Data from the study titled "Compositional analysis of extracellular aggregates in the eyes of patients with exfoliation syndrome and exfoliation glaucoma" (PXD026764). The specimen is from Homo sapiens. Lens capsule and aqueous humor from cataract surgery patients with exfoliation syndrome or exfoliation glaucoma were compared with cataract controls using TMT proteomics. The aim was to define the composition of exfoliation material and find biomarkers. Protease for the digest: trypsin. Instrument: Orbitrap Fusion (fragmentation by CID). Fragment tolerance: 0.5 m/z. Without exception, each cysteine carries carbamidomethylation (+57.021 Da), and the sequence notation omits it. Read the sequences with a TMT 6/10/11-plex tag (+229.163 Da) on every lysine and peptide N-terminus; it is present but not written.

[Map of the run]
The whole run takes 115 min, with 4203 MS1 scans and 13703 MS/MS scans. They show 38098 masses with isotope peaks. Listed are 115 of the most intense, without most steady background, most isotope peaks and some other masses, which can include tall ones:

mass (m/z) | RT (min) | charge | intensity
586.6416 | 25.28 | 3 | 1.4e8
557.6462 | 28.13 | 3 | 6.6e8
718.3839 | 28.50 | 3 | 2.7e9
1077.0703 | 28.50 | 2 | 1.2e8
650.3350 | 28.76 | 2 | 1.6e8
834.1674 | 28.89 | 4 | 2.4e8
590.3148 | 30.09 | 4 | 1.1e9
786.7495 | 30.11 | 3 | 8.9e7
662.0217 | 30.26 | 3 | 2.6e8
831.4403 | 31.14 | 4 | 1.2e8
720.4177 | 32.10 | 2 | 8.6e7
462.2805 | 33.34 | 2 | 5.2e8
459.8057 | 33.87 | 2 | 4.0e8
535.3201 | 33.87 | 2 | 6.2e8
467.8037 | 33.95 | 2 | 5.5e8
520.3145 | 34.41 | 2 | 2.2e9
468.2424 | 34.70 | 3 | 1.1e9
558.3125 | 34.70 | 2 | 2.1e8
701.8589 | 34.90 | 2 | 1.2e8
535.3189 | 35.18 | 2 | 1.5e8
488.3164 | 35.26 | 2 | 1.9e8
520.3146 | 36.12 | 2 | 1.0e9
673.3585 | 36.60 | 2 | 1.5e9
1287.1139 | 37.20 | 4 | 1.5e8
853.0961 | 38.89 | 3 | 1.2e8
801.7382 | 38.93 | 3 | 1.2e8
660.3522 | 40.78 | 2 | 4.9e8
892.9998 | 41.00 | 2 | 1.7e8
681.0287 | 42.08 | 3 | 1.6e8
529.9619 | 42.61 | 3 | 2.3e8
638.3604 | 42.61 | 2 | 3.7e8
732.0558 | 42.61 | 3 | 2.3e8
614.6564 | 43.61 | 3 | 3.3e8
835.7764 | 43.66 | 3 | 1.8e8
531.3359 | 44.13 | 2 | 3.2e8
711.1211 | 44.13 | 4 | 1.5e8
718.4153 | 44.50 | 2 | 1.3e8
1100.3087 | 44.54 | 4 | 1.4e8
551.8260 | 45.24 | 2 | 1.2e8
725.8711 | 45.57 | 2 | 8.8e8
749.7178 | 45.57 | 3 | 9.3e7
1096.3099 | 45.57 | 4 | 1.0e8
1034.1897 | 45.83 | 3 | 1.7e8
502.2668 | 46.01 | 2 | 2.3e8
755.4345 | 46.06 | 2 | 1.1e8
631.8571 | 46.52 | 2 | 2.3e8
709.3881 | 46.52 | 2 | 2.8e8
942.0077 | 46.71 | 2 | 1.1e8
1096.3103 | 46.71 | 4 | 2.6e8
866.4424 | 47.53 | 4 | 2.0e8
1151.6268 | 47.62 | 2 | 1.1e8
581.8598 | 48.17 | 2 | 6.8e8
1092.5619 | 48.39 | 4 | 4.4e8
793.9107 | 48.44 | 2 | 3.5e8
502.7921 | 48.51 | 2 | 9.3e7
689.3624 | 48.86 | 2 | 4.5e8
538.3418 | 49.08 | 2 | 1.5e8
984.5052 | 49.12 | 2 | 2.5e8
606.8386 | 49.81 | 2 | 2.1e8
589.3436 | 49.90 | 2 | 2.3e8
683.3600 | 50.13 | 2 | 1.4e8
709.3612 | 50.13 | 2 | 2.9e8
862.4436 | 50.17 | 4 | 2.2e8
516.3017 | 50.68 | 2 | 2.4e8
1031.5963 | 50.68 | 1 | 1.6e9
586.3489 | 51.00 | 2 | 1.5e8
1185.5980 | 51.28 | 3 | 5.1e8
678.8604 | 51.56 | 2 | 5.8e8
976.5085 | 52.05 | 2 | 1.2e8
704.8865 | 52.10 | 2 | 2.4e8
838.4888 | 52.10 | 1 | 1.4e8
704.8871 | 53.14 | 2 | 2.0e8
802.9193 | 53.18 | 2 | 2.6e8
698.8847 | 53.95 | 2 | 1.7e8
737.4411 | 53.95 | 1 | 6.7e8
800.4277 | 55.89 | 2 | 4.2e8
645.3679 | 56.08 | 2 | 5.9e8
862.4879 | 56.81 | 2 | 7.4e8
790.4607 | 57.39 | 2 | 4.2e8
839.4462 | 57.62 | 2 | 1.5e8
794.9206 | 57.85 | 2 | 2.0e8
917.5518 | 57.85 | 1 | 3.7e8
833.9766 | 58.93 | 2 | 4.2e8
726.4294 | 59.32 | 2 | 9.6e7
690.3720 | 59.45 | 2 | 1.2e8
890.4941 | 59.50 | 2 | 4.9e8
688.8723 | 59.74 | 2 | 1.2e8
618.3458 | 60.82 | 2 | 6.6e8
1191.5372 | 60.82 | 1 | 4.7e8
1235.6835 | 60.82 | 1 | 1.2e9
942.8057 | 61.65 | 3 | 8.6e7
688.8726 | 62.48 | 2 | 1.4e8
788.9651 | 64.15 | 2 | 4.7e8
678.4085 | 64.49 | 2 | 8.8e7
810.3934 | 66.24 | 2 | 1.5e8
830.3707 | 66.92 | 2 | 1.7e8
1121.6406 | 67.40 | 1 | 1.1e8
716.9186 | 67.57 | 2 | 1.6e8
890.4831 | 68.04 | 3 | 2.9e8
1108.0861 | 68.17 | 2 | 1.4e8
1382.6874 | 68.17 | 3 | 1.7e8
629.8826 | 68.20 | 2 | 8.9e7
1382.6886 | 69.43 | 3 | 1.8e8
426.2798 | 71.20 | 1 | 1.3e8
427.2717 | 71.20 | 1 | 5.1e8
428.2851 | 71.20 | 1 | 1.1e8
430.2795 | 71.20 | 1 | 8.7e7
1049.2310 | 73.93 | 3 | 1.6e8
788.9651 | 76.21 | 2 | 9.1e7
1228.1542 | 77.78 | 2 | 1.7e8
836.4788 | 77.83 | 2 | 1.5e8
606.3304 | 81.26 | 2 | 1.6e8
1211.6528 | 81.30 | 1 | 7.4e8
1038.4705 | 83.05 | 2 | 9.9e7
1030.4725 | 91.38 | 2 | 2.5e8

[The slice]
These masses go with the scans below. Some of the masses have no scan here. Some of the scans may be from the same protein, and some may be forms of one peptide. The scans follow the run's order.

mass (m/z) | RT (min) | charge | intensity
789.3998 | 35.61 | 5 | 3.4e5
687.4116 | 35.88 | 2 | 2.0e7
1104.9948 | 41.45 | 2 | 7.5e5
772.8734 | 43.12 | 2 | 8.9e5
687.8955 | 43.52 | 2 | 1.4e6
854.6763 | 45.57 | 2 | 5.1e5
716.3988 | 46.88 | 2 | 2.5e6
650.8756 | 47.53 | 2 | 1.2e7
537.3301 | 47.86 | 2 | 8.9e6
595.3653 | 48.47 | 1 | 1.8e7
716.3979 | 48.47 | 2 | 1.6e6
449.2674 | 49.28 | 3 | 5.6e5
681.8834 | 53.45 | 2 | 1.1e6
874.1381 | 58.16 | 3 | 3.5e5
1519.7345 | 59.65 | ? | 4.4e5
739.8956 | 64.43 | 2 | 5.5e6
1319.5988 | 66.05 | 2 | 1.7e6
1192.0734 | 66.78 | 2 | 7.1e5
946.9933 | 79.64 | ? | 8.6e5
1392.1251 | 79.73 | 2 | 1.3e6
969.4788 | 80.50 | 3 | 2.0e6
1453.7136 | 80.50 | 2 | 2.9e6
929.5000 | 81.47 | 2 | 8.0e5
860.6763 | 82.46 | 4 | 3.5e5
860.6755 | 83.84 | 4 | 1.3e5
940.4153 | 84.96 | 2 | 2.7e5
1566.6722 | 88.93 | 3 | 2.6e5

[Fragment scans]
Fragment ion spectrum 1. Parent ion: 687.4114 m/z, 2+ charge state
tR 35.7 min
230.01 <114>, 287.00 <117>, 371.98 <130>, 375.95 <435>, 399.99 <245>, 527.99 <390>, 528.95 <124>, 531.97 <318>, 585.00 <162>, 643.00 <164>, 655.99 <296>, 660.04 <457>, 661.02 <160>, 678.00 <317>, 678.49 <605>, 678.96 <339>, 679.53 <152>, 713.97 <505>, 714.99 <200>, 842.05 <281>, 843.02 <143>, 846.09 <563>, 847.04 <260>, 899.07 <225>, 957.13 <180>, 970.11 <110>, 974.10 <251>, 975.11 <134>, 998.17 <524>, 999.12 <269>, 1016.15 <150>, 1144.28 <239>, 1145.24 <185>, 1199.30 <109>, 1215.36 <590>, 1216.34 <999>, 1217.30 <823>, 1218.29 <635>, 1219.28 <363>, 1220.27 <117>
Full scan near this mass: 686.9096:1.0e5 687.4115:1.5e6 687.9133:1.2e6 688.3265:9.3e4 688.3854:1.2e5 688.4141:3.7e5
Peak identities: 375.95 = y1, 531.97 = y3, 660.04 = y4, 846.09 = y6, 974.10 = y7, 287.00 = b1, 399.99 = b2, 527.99 = b3, 585.00 = b4, 713.97 = b5, 842.05 = b6, 899.07 = b7, 998.17 = b8, 643.00 = y4-NH3, 957.13 = y7-NH3, 371.98 = a2, 678.49 = precursor-H2O^2, 528.95 = b3+i, 661.02 = y4+i, 714.99 = b5+i, 843.02 = b6+i, 847.04 = y6+i, 975.11 = y7+i, 999.12 = b8+i
Sequences that fit:
#1 GLQGEQGVK - confident, 99%
Protein: Collagen alpha-5(IV) chain (COL4A5, P29400)

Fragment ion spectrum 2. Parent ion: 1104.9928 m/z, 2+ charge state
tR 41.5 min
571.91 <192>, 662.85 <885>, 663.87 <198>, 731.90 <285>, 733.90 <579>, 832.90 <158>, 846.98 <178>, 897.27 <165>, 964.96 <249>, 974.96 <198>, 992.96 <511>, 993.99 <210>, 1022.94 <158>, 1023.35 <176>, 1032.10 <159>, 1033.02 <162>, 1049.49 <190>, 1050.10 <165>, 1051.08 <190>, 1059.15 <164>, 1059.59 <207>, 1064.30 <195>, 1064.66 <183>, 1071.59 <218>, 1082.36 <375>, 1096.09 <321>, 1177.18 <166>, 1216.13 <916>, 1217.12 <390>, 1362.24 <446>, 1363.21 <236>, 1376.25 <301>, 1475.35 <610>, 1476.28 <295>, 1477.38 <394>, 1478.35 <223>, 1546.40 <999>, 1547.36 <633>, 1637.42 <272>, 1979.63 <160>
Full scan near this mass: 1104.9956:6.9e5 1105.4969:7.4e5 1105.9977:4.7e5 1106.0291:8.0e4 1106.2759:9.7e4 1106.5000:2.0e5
Peak identities: 662.85 = y6, 733.90 = y7, 846.98 = y8, 1032.10 = y10, 1216.13 = y12, 1376.25 = y13, 1477.38 = y14, 1637.42 = y15, 571.91 = b3, 731.90 = b4, 832.90 = b5, 992.96 = b6, 1177.18 = b8, 1362.24 = b10, 1475.35 = b11, 1546.40 = b12, 964.96 = a6, 1096.09 = precursor-H2O^2, 663.87 = y6+i, 993.99 = b6+i, 1217.12 = y12+i, 1363.21 = b10+i, 1476.28 = b11+i, 1478.35 = y14+i, 1547.36 = b12+i
Sequences that fit:
#1 PNMCTCPSGQIAPSCGSR - probable, 85%
Protein: Fibrillin-1 (FBN1, P35555)

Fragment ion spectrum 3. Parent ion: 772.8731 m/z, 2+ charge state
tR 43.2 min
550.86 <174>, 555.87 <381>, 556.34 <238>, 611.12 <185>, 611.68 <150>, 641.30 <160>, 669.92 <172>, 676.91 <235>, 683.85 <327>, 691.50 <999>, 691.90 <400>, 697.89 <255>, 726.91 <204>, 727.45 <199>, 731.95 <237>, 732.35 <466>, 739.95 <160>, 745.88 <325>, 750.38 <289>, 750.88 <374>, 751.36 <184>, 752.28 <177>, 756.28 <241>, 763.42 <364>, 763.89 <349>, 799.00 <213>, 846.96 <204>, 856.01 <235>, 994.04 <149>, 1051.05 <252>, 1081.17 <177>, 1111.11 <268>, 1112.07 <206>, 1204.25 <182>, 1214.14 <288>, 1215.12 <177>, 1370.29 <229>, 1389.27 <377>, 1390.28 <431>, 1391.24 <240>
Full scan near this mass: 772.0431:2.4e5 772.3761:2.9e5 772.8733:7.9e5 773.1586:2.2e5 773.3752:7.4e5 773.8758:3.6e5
Peak identities: 745.88 = y6, 846.96 = y7, 994.04 = y8, 1051.05 = y9, 1214.14 = y10, 550.86 = b3, 697.89 = b4, 799.00 = b5, 856.01 = b6, 1081.17 = b8, 1370.29 = b10, 669.92 = a4, 763.42 = precursor-H2O^2, 1215.12 = y10+i
Sequences that fit:
#1 TYGFTGPQCER - confident, 99%
Protein: Fibrillin-1 (FBN1, P35555)

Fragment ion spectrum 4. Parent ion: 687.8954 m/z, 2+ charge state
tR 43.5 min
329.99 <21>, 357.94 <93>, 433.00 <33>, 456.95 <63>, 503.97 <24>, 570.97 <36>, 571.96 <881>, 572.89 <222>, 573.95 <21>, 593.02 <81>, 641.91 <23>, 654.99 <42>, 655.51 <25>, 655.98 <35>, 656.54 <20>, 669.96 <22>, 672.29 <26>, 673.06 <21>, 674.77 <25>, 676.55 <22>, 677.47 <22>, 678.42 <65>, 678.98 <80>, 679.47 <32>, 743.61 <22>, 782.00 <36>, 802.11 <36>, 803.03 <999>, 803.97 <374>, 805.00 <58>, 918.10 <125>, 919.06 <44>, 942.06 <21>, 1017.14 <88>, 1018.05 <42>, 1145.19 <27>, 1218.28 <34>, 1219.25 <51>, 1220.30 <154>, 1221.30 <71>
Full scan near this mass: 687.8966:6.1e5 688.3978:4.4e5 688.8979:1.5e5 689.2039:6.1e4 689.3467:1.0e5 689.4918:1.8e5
Peak identities: 433.00 = y2, 593.02 = y3, 803.03 = y5, 918.10 = y6, 1017.14 = y7, 357.94 = b1, 456.95 = b2, 571.96 = b3, 782.00 = b5, 942.06 = b6, 329.99 = a1, 572.89 = b3+i, 803.97 = y5+i, 919.06 = y6+i, 1018.05 = y7+i
Sequences that fit:
#1 QVDPICGK - probable, 90%
Protein: Fibrillin-1 (FBN1, P35555)

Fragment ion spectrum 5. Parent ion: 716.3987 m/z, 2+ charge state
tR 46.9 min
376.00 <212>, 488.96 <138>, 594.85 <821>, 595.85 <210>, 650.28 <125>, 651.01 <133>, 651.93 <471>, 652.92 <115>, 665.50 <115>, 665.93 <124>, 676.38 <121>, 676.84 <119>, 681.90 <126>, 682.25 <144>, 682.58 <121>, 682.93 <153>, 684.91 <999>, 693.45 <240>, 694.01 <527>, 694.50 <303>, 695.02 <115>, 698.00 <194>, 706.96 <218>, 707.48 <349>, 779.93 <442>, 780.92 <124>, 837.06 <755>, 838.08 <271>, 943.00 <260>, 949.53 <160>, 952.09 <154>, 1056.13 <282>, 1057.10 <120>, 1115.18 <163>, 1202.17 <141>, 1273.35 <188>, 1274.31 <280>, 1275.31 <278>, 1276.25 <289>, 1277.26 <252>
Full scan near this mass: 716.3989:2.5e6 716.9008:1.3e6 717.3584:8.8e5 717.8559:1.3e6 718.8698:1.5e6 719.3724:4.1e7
Peak identities: 376.00 = y1, 488.96 = y2, 651.93 = y3, 837.06 = y5, 952.09 = y6, 1115.18 = y7, 594.85 = b3, 665.93 = b4, 779.93 = b5, 943.00 = b6, 1056.13 = b7, 707.48 = precursor-H2O^2, 595.85 = b3+i, 652.92 = y3+i, 780.92 = b5+i, 838.08 = y5+i, 1057.10 = b7+i
Sequences that fit:
#1 SYN[+0.9840]ANYIK - possible, 50%
#2 SYNAN[+0.9840]YIK - possible, 45%
The doubt is over which residue is modified.
Protein: Galactocerebrosidase (GALC, P54803)

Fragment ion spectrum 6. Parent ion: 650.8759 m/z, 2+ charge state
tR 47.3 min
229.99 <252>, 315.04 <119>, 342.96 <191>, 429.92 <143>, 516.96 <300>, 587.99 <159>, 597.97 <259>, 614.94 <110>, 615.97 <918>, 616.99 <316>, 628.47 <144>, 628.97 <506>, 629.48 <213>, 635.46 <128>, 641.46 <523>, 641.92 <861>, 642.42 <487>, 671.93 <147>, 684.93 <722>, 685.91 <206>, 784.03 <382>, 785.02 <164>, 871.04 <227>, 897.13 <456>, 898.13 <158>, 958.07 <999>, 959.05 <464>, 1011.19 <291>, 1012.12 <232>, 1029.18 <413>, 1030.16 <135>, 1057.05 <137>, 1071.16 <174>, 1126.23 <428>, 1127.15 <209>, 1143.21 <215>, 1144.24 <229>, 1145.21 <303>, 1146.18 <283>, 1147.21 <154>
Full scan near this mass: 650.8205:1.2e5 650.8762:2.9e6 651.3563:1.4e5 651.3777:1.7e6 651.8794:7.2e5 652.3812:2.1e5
Peak identities: 684.93 = y6, 784.03 = y7, 871.04 = y8, 958.07 = y9, 429.92 = b2, 615.97 = b4, 897.13 = b7, 1011.19 = b8, 1126.23 = b9, 597.97 = b4-H2O, 342.96 = b1 or y6^2, 516.96 = b3 or y4, 587.99 = y5 or a4, 641.92 = precursor-H2O^2, 616.99 = b4+i, 685.91 = y6+i, 785.02 = y7+i, 898.13 = b7+i, 959.05 = y9+i, 1012.12 = b8+i, 1127.15 = b9+i
Sequences that fit:
#1 ISSVPAINN[+0.9840]R - probable, 85%
Protein: Prolargin (PRELP, P51888)

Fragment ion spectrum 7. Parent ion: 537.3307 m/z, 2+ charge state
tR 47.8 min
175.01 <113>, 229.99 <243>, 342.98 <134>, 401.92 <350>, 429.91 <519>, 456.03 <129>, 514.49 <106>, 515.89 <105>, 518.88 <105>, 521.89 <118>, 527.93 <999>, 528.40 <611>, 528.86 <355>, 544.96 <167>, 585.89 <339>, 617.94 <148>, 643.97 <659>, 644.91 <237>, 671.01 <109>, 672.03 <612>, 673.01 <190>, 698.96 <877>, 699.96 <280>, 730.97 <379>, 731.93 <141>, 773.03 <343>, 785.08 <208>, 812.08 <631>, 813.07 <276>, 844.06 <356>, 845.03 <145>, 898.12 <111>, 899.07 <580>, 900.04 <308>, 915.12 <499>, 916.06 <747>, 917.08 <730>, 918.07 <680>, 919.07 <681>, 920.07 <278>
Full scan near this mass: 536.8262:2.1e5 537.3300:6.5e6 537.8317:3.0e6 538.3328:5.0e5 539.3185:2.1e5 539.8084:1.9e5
Peak identities: 544.96 = y5, 643.97 = y6, 773.03 = y7, 429.91 = b2, 585.89 = b4, 698.96 = b5, 812.08 = b6, 899.07 = b7, 401.92 = a2, 671.01 = a5, 527.93 = precursor-H2O^2, 644.91 = y6+i, 699.96 = b5+i, 813.07 = b6+i, 900.04 = b7+i
Sequences that fit:
#1 AEVGLLSR - probable, 90%
Protein: Cell migration-inducing and hyaluronan-binding protein (CEMIP, Q8WUJ3)

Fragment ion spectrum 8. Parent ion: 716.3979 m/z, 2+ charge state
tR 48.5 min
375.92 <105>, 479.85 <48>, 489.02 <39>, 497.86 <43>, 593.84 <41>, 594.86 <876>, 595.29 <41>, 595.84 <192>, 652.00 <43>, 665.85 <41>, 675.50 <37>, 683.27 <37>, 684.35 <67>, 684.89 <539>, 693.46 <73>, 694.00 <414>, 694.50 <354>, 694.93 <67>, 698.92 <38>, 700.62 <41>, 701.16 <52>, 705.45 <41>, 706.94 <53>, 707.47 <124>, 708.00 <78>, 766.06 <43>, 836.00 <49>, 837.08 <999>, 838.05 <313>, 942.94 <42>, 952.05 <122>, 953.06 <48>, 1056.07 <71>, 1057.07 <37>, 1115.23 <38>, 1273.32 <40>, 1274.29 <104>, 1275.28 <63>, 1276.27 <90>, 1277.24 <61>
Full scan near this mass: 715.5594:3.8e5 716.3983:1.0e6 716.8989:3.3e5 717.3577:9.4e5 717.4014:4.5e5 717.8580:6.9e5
Peak identities: 375.92 = y1, 489.02 = y2, 652.00 = y3, 766.06 = y4, 837.08 = y5, 952.05 = y6, 1115.23 = y7, 479.85 = b2, 594.86 = b3, 665.85 = b4, 942.94 = b6, 1056.07 = b7, 838.05 = y5+i, 953.06 = y6+i, 1057.07 = b7+i
Sequences that fit:
#1 SYN[+0.9840]ANYIK - probable, 95%
Protein: Galactocerebrosidase (GALC, P54803)

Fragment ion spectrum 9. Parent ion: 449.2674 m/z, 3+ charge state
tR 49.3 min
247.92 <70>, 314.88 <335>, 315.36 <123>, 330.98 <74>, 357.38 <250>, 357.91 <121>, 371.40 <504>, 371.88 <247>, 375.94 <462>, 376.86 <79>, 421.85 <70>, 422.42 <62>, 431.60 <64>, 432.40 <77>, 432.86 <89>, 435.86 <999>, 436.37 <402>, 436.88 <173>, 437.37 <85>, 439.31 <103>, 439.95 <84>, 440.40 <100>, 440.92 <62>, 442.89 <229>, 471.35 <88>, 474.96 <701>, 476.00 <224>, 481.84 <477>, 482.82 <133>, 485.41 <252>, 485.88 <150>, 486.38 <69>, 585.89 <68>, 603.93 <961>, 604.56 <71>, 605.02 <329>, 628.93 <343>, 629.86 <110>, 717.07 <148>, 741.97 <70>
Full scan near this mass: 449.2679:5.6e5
Peak identities: 375.94 = y1, 474.96 = y2, 603.93 = y3, 717.07 = y4, 432.86 = y5^2, 481.84 = b2, 628.93 = b3, 314.88 = b3^2, 741.97 = b4, 371.40 = b4^2, 435.86 = b5^2, 485.41 = b6^2, 357.91 = y1-H2O, 585.89 = y3-H2O, 442.89 = precursor-H2O^3, 376.86 = y1+i, 476.00 = y2+i, 482.82 = b2+i, 629.86 = b3+i
Sequences that fit:
#1 DHFLEVK - probable, 95%
Protein: Cell migration-inducing and hyaluronan-binding protein (CEMIP, Q8WUJ3)

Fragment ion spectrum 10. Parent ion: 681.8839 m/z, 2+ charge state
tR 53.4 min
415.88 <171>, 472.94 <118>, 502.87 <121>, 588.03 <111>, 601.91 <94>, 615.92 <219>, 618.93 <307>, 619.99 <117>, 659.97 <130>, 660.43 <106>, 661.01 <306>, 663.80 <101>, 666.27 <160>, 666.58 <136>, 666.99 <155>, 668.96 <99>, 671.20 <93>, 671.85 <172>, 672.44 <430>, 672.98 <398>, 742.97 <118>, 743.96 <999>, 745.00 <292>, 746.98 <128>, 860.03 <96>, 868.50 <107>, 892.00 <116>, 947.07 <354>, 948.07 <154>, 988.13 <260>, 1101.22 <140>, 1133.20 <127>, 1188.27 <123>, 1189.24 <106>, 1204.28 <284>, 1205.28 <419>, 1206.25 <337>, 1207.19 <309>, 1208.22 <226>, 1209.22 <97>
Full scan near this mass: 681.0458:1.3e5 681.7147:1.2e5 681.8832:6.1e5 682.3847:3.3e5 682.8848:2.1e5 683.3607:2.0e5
Peak identities: 618.93 = y5, 746.98 = y6, 860.03 = y7, 947.07 = y8, 415.88 = b2, 502.87 = b3, 615.92 = b4, 743.96 = b5, 988.13 = b7, 1101.22 = b8, 1188.27 = b9, 601.91 = y5-NH3, 588.03 = a4, 672.44 = precursor-H2O^2, 619.99 = y5+i, 745.00 = b5+i, 948.07 = y8+i, 1189.24 = b9+i
Sequences that fit:
#1 GQ[+0.9840]SIQPFISR - probable, 95%
Protein: Collagen alpha-5(IV) chain (COL4A5, P29400)

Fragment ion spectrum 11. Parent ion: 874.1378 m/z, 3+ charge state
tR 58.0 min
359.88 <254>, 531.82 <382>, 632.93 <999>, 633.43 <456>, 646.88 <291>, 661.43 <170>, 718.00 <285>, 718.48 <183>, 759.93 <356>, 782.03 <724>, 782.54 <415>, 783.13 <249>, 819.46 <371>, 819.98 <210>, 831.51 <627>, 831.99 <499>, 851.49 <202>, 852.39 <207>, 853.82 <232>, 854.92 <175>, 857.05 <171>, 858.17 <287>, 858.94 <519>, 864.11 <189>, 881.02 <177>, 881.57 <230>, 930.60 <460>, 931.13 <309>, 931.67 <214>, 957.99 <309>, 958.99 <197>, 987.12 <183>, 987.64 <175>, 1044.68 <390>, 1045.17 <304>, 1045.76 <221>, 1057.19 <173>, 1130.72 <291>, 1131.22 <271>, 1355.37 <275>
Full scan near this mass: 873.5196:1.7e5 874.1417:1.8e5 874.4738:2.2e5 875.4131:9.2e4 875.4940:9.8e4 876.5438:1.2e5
Peak identities: 359.88 = y3, 531.82 = y5, 646.88 = y6, 759.93 = y7, 858.94 = y8, 1057.19 = y10, 1355.37 = y13, 632.93 = b7^2, 661.43 = b8^2, 718.00 = b9^2, 782.03 = b10^2, 831.51 = b11^2, 881.57 = b12^2, 930.60 = b13^2, 987.12 = b14^2, 1044.68 = b15^2, 1130.72 = b17^2
Sequences that fit:
#1 KYPSSEDGIQVVVIDGN[+0.9840]QGR - likely, 80%
#2 KYPSSEDGIQVVVIDGNQ[+0.9840]GR - unlikely, 15%
The doubt is over which residue is modified.
Protein: Cell migration-inducing and hyaluronan-binding protein (CEMIP, Q8WUJ3)

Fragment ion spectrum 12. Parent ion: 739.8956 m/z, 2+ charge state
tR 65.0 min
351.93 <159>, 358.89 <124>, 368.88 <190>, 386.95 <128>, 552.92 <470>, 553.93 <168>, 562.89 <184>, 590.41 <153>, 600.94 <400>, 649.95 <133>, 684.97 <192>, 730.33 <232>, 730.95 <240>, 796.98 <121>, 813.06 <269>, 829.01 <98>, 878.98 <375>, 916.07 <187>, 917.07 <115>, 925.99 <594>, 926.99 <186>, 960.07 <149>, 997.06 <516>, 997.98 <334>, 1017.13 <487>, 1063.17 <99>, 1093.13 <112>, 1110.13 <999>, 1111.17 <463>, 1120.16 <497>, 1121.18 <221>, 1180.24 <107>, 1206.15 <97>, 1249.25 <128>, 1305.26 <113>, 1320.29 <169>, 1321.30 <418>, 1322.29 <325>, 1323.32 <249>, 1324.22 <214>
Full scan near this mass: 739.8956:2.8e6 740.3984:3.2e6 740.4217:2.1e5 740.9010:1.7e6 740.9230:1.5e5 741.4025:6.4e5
Peak identities: 368.88 = y3, 552.92 = y5, 829.01 = y7, 916.07 = y8, 1063.17 = y9, 1120.16 = y10, 358.89 = b1, 562.89 = b3, 649.95 = b4, 796.98 = b5, 925.99 = b6, 997.06 = b7, 1110.13 = b8, 553.93 = y5+i, 917.07 = y8+i, 926.99 = b6+i, 997.98 = b7+i, 1111.17 = b8+i, 1121.18 = y10+i
Sequences that fit:
#1 EGFSFEALPPR - confident, 99%
Protein: A disintegrin and metalloproteinase with thrombospondin motifs 5 (ADAMTS5, Q9UNA0)

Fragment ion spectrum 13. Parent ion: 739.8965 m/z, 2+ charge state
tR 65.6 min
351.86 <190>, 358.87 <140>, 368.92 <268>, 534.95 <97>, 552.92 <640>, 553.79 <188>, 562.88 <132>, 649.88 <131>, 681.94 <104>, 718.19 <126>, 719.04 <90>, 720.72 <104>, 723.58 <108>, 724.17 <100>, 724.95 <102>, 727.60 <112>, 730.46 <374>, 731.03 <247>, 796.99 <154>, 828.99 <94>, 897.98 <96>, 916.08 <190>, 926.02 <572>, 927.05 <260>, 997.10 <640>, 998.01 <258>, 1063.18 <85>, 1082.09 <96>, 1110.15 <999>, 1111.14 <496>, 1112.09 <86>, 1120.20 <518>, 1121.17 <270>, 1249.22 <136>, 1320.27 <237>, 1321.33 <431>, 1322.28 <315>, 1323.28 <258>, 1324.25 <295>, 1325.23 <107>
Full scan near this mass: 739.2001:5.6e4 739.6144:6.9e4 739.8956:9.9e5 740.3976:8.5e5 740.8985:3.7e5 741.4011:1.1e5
The same precursor as scan 12. The peaks in common include scan 12's b7, b8, y3, y5, y7, y8, y9 and y10.
Peak identities: 368.92 = y3, 552.92 = y5, 681.94 = y6, 828.99 = y7, 916.08 = y8, 1063.18 = y9, 1120.20 = y10, 358.87 = b1, 562.88 = b3, 649.88 = b4, 796.99 = b5, 926.02 = b6, 997.10 = b7, 1110.15 = b8, 351.86 = y3-NH3, 534.95 = a3, 730.46 = precursor-H2O^2, 553.79 = y5+i, 927.05 = b6+i, 998.01 = b7+i, 1111.14 = b8+i, 1121.17 = y10+i
Sequences that fit:
#1 EGFSFEALPPR - confident, 99%
Protein: A disintegrin and metalloproteinase with thrombospondin motifs 5 (ADAMTS5, Q9UNA0)

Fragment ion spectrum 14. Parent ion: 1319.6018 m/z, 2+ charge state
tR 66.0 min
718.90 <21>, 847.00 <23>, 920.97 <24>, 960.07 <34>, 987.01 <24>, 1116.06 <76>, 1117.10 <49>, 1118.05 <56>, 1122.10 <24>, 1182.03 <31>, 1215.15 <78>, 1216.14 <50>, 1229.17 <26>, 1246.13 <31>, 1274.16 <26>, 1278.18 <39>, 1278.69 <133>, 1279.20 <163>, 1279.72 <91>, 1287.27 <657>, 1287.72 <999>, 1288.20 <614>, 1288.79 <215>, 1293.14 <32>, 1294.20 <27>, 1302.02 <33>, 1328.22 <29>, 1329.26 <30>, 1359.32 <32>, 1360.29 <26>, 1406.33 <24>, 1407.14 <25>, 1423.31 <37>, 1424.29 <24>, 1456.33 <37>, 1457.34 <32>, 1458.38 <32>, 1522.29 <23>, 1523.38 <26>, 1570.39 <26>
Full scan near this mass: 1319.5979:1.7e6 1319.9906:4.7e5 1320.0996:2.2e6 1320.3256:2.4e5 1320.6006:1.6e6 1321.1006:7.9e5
Peak identities: 920.97 = y8, 1182.03 = y10, 1423.31 = y12, 1522.29 = y13, 987.01 = b6, 1116.06 = b7, 1215.15 = b8, 1328.22 = b9, 1456.33 = b10, 1570.39 = b11, 1293.14 = y11-NH3, 1406.33 = y12-NH3, 1117.10 = b7+i, 1216.14 = b8+i, 1294.20 = y11-NH3+i, 1329.26 = b9+i, 1407.14 = y12-NH3+i, 1424.29 = y12+i, 1457.34 = b10+i, 1523.38 = y13+i
Sequences that fit:
#1 EGYCFTEVLQNM[+15.9949]CQIGSSNR - possible, 50%
Protein: Fibrillin-1 (FBN1, P35555), if the peptide is right

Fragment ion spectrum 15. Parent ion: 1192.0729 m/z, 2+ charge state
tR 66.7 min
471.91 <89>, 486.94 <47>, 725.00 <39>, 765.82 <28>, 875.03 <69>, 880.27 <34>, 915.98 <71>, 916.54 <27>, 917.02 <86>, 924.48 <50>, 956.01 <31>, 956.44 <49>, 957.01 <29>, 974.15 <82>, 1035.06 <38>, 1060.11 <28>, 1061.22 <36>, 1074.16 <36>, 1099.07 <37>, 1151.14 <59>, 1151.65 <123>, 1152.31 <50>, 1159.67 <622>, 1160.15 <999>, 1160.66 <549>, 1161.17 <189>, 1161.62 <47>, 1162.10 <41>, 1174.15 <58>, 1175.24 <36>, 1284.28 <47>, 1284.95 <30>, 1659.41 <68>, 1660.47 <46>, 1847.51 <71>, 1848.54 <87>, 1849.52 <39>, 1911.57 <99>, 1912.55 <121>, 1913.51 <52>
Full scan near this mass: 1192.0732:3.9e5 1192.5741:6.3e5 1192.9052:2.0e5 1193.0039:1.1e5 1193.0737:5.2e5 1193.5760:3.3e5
Peak identities: -
Sequences that fit: no reliable match

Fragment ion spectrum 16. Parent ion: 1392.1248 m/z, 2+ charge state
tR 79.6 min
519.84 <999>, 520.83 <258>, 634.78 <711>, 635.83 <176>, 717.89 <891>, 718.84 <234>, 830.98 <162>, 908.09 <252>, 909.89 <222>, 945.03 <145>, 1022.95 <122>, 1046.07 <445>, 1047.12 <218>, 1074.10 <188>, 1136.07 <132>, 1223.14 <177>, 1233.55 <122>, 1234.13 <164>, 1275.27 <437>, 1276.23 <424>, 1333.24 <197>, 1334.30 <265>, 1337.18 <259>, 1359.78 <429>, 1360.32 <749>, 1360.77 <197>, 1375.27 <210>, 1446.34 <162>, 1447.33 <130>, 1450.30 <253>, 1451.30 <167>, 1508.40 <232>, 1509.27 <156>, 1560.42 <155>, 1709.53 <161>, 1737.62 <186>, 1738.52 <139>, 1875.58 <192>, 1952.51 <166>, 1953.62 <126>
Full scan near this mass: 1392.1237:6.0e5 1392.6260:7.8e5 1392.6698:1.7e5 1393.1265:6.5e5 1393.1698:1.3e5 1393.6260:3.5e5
Peak identities: 519.84 = y4, 634.78 = y5, 909.89 = y7, 1022.95 = y8, 1136.07 = y9, 1223.14 = y10, 1337.18 = y11, 1450.30 = y12, 1709.53 = y14, 1952.51 = y16, 717.89 = b4, 830.98 = b5, 945.03 = b6, 1074.10 = b7, 1234.13 = b8, 1333.24 = b9, 1446.34 = b10, 1560.42 = b11, 1046.07 = a7, 520.83 = y4+i, 635.83 = y5+i, 718.84 = b4+i, 1447.33 = b10+i, 1451.30 = y12+i, 1953.62 = y16+i
Sequences that fit:
#1 NCVDINECVLNSLLCDN[+0.9840]GQCR - probable, 85%
#2 NCVDINECVLNSLLCDNGQ[+0.9840]CR - unlikely, 10%
The doubt is over which residue is modified.
Protein: Fibrillin-1 (FBN1, P35555)

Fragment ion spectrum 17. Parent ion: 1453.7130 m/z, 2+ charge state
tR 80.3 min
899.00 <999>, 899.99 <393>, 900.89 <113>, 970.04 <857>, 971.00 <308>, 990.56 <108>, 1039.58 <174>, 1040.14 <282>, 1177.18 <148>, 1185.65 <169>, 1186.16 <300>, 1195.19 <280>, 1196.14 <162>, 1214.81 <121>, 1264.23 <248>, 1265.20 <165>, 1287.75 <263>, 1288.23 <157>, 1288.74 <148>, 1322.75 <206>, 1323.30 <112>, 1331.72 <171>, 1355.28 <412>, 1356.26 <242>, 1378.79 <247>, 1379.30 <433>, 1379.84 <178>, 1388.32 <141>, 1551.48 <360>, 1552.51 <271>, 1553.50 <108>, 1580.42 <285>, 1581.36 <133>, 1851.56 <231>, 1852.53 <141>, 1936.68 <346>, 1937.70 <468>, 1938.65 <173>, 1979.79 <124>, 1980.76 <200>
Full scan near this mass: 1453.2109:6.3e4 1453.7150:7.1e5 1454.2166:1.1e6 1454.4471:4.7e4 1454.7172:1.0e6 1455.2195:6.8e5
Peak identities: 1551.48 = y14, 1936.68 = y17, 899.00 = b6, 970.04 = b7, 1195.19 = b9, 1355.28 = b10, 1580.42 = b12, 1851.56 = b15, 1979.79 = b16, 899.99 = b6+i, 971.00 = b7+i, 1196.14 = b9+i, 1356.26 = b10+i, 1552.51 = y14+i, 1581.36 = b12+i, 1852.53 = b15+i, 1937.70 = y17+i
Sequences that fit:
#1 HSQTTDAPQCPQGTLQVYEGFSLL - confident, 99%
Protein: Collagen alpha-5(IV) chain (COL4A5, P29400)

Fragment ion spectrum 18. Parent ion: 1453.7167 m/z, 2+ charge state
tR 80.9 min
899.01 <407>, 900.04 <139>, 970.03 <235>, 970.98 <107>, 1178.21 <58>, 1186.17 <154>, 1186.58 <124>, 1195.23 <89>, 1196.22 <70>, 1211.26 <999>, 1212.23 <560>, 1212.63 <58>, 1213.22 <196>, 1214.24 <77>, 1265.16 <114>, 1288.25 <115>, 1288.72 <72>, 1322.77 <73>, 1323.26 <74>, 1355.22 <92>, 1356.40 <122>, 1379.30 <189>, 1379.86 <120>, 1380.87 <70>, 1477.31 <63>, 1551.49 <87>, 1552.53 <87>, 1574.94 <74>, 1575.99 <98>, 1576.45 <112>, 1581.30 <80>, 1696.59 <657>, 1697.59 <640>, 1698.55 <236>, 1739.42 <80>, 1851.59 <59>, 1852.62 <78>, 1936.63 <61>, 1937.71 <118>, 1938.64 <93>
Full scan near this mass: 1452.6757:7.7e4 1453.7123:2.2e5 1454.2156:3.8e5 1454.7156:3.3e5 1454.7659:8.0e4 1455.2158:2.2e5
The same precursor as scan 17. Recurring here: scan 17's b6, b7, b9, b10, b15, y14 and y17.
Peak identities: 1551.49 = y14, 1936.63 = y17, 899.01 = b6, 970.03 = b7, 1195.23 = b9, 1355.22 = b10, 1851.59 = b15, 1178.21 = b9-NH3, 900.04 = b6+i, 970.98 = b7+i, 1196.22 = b9+i, 1552.53 = y14+i, 1852.62 = b15+i
Sequences that fit:
#1 HSQTTDAPQCPQGTLQVYEGFSLL - likely, 70%
Protein: Collagen alpha-5(IV) chain (COL4A5, P29400), if the peptide is right

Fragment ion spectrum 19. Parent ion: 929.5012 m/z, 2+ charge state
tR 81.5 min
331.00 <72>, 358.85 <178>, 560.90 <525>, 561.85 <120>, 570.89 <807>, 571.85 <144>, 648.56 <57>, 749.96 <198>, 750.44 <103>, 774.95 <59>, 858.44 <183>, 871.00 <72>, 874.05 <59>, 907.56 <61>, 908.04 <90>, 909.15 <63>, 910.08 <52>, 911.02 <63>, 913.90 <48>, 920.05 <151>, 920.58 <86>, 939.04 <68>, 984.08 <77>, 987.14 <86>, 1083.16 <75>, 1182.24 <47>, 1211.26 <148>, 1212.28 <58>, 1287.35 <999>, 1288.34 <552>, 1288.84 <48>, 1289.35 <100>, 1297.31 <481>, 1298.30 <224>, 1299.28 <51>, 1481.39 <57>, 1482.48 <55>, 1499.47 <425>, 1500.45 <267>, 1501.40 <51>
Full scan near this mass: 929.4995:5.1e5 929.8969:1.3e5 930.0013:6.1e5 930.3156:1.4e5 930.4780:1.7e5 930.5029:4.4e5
Peak identities: 560.90 = y4, 774.95 = y6, 874.05 = y7, 987.14 = y8, 1287.35 = y11, 1499.47 = y13, 749.96 = y13^2, 358.85 = b1, 570.89 = b3, 871.00 = b6, 984.08 = b7, 1083.16 = b8, 1182.24 = b9, 1297.31 = b10, 1481.39 = y13-H2O, 920.05 = precursor-H2O^2, 561.85 = y4+i, 571.85 = b3+i, 1288.34 = y11+i, 1298.30 = b10+i, 1500.45 = y13+i
Sequences that fit:
#1 EPDSNVIVVDWLSR - probable, 95%
Protein: Lipoprotein lipase (LPL, P06858)

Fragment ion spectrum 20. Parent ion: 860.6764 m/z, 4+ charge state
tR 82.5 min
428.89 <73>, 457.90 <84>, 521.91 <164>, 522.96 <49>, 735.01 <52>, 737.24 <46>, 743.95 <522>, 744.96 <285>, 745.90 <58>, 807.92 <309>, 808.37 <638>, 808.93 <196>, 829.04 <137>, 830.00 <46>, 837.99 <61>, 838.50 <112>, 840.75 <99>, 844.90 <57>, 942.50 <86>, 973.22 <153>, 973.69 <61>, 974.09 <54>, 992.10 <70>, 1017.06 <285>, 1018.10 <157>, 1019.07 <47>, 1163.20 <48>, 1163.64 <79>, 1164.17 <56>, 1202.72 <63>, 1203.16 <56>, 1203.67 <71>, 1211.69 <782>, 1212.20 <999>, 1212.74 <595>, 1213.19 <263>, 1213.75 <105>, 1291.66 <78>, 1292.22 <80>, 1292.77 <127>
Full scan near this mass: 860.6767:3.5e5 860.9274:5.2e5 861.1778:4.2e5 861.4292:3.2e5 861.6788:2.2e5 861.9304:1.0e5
Peak identities: 521.91 = y4, 735.01 = y6, 942.50 = y16^2, 992.10 = y17^2, 1163.20 = y20^2, 1211.69 = y21^2, 808.37 = y21^3, 1292.22 = y22^2, 457.90 = b2, 743.95 = b5, 1017.06 = b7, 1202.72 = y21-H2O^2, 829.04 = a6, 522.96 = y4+i, 744.96 = b5+i, 1018.10 = b7+i
Sequences that fit:
#1 IN[+0.9840]GTQICPN[+0.9840]DLVAFHDFSSDLENVPHLR - unlikely, 30%
#2 IN[+0.9840]GTQ[+0.9840]ICPNDLVAFHDFSSDLENVPHLR - unlikely, 25%
The doubt is over which residue is modified.
Protein: Prolargin (PRELP, P51888), if the peptide is right

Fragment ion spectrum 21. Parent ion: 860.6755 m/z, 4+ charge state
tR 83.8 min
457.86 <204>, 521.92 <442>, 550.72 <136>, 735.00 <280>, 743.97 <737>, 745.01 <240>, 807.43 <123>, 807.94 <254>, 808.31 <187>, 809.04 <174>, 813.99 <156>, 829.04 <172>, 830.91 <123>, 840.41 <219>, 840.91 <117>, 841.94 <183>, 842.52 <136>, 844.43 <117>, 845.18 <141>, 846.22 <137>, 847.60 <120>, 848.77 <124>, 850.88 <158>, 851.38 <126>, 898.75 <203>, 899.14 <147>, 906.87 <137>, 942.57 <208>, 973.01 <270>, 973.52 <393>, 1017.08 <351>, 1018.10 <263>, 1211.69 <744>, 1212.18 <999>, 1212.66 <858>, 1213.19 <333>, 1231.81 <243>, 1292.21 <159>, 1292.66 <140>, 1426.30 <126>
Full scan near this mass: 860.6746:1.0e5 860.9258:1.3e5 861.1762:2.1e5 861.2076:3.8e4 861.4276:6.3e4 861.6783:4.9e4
Peak identities: 521.92 = y4, 735.00 = y6, 906.87 = y15^2, 942.57 = y16^2, 1211.69 = y21^2, 808.31 = y21^3, 1292.21 = y22^2, 899.14 = y23^3, 457.86 = b2, 743.97 = b5, 1017.08 = b7, 1231.81 = b20^2, 829.04 = a6, 745.01 = b5+i, 1018.10 = b7+i
Sequences that fit:
#1 IN[+0.9840]GTQICPN[+0.9840]DLVAFHDFSSDLENVPHLR - possible, 60%
#2 IN[+0.9840]GTQ[+0.9840]ICPNDLVAFHDFSSDLENVPHLR - unlikely, 10%
#3 IN[+0.9840]GTQICPNDLVAFHDFSSDLEN[+0.9840]VPHLR - unlikely, 5%
The doubt is over which residue is modified.
Protein: Prolargin (PRELP, P51888), if the peptide is right

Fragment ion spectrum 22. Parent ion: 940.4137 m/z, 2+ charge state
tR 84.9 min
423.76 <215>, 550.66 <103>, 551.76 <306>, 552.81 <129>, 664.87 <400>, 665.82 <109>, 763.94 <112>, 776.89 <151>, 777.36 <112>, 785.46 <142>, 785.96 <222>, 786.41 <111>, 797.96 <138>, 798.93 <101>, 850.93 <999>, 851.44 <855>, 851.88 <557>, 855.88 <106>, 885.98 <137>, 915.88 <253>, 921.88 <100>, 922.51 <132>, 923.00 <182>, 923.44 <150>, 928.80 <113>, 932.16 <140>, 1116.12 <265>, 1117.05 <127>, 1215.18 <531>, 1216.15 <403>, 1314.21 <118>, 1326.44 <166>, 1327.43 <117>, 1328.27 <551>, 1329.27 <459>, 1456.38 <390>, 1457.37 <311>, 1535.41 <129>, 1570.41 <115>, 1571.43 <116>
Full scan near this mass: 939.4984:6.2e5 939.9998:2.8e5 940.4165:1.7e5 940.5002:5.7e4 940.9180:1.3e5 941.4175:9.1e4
Peak identities: 423.76 = y3, 551.76 = y4, 664.87 = y5, 763.94 = y6, 885.98 = b5, 1116.12 = b7, 1215.18 = b8, 1328.27 = b9, 1456.38 = b10, 1570.41 = b11, 552.81 = y4+i, 665.82 = y5+i, 1117.05 = b7+i, 1216.15 = b8+i, 1329.27 = b9+i, 1457.37 = b10+i, 1571.43 = b11+i
Sequences that fit:
#1 EGYCFTEVLQNMC - confident, 98%
Protein: Fibrillin-1 (FBN1, P35555)

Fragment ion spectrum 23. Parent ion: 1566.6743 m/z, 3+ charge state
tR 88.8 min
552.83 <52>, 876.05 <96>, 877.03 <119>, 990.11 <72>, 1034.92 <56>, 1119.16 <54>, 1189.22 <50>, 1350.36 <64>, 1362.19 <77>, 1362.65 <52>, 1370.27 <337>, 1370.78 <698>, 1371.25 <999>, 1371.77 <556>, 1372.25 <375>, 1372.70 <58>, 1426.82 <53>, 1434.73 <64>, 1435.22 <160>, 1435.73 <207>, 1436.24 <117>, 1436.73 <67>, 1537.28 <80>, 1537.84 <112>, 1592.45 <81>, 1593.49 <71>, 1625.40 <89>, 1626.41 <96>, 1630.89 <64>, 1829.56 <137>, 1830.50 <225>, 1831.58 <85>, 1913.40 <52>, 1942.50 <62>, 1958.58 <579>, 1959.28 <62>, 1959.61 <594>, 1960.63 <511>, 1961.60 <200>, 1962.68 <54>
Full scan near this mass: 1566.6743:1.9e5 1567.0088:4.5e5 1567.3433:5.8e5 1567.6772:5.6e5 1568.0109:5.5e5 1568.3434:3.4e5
Peak identities: 876.05 = y7, 1592.45 = y13, 1370.78 = y23^2, 1435.22 = y24^2, 1537.28 = y26^2, 1625.40 = b12, 1829.56 = b14, 1958.58 = b15, 1350.36 = b10-NH3, 1593.49 = y13+i, 1626.41 = b12+i
Sequences that fit:
#1 NVIGGFECTCEEGFEPGPM[+15.9949]MTCEDINECAQNPLLCAFR - unlikely, 30%
#2 NVIGGFECTCEEGFEPGPMM[+15.9949]TCEDINECAQNPLLCAFR - unlikely, 30%
The doubt is over which residue is modified.
Protein: Fibrillin-1 (FBN1, P35555), if the peptide is right

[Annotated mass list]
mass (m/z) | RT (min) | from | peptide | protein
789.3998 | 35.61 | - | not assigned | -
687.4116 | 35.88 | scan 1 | GLQGEQGVK | COL4A5
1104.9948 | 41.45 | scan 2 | PNMCTCPSGQIAPSCGSR | FBN1
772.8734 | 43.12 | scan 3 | TYGFTGPQCER | FBN1
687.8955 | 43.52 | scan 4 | QVDPICGK | FBN1
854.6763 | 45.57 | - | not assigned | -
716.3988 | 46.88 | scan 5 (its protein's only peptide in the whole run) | SYN[+0.9840]ANYIK (site uncertain) | GALC (rests on one peptide)
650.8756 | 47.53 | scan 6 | ISSVPAINN[+0.9840]R | PRELP
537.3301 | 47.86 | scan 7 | AEVGLLSR | CEMIP
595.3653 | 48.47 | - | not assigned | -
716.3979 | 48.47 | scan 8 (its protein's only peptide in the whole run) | SYN[+0.9840]ANYIK | GALC (rests on one peptide)
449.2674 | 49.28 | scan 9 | DHFLEVK | CEMIP
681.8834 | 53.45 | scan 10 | GQ[+0.9840]SIQPFISR | COL4A5
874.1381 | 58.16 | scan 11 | KYPSSEDGIQVVVIDGN[+0.9840]QGR (site uncertain) | CEMIP
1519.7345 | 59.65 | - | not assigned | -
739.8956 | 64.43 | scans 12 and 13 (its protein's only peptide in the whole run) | EGFSFEALPPR | ADAMTS5 (rests on one peptide)
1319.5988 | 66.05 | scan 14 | EGYCFTEVLQNM[+15.9949]CQIGSSNR (uncertain) | FBN1, if the peptide is right
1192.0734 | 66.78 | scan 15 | not assigned | -
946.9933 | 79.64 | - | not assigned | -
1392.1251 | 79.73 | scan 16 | NCVDINECVLNSLLCDN[+0.9840]GQCR (site uncertain) | FBN1
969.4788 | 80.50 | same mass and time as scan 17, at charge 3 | HSQTTDAPQCPQGTLQVYEGFSLL | COL4A5
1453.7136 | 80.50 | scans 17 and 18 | HSQTTDAPQCPQGTLQVYEGFSLL | COL4A5
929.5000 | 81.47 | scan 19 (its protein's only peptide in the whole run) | EPDSNVIVVDWLSR | LPL (rests on one peptide)
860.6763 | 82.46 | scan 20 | IN[+0.9840]GTQICPN[+0.9840]DLVAFHDFSSDLENVPHLR (only a guess) | PRELP, if the peptide is right
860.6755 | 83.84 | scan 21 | IN[+0.9840]GTQICPN[+0.9840]DLVAFHDFSSDLENVPHLR (uncertain) | PRELP, if the peptide is right
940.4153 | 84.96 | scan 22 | EGYCFTEVLQNMC | FBN1
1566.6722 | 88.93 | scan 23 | NVIGGFECTCEEGFEPGPM[+15.9949]MTCEDINECAQNPLLCAFR (only a guess) | FBN1, if the peptide is right

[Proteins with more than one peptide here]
- Scans 1, 10 and 17: 3 peptides of Collagen alpha-5(IV) chain (COL4A5, P29400). These scans cover residues 466-474, 1467-1490 and 1554-1563 of its 1685 residues. Scan 18 may belong here too.
- Scans 2, 3, 4, 16 and 22: 5 peptides of Fibrillin-1 (FBN1, P35555). These scans cover residues 97-114, 169-179, 762-782, 891-898 and 2336-2348 of its 2871 residues. Scans 14 and 23 may belong here too.
- Scans 7, 9 and 11: 3 peptides of Cell migration-inducing and hyaluronan-binding protein (CEMIP, Q8WUJ3). These scans cover residues 489-496, 1208-1214 and 1238-1257 of its 1361 residues.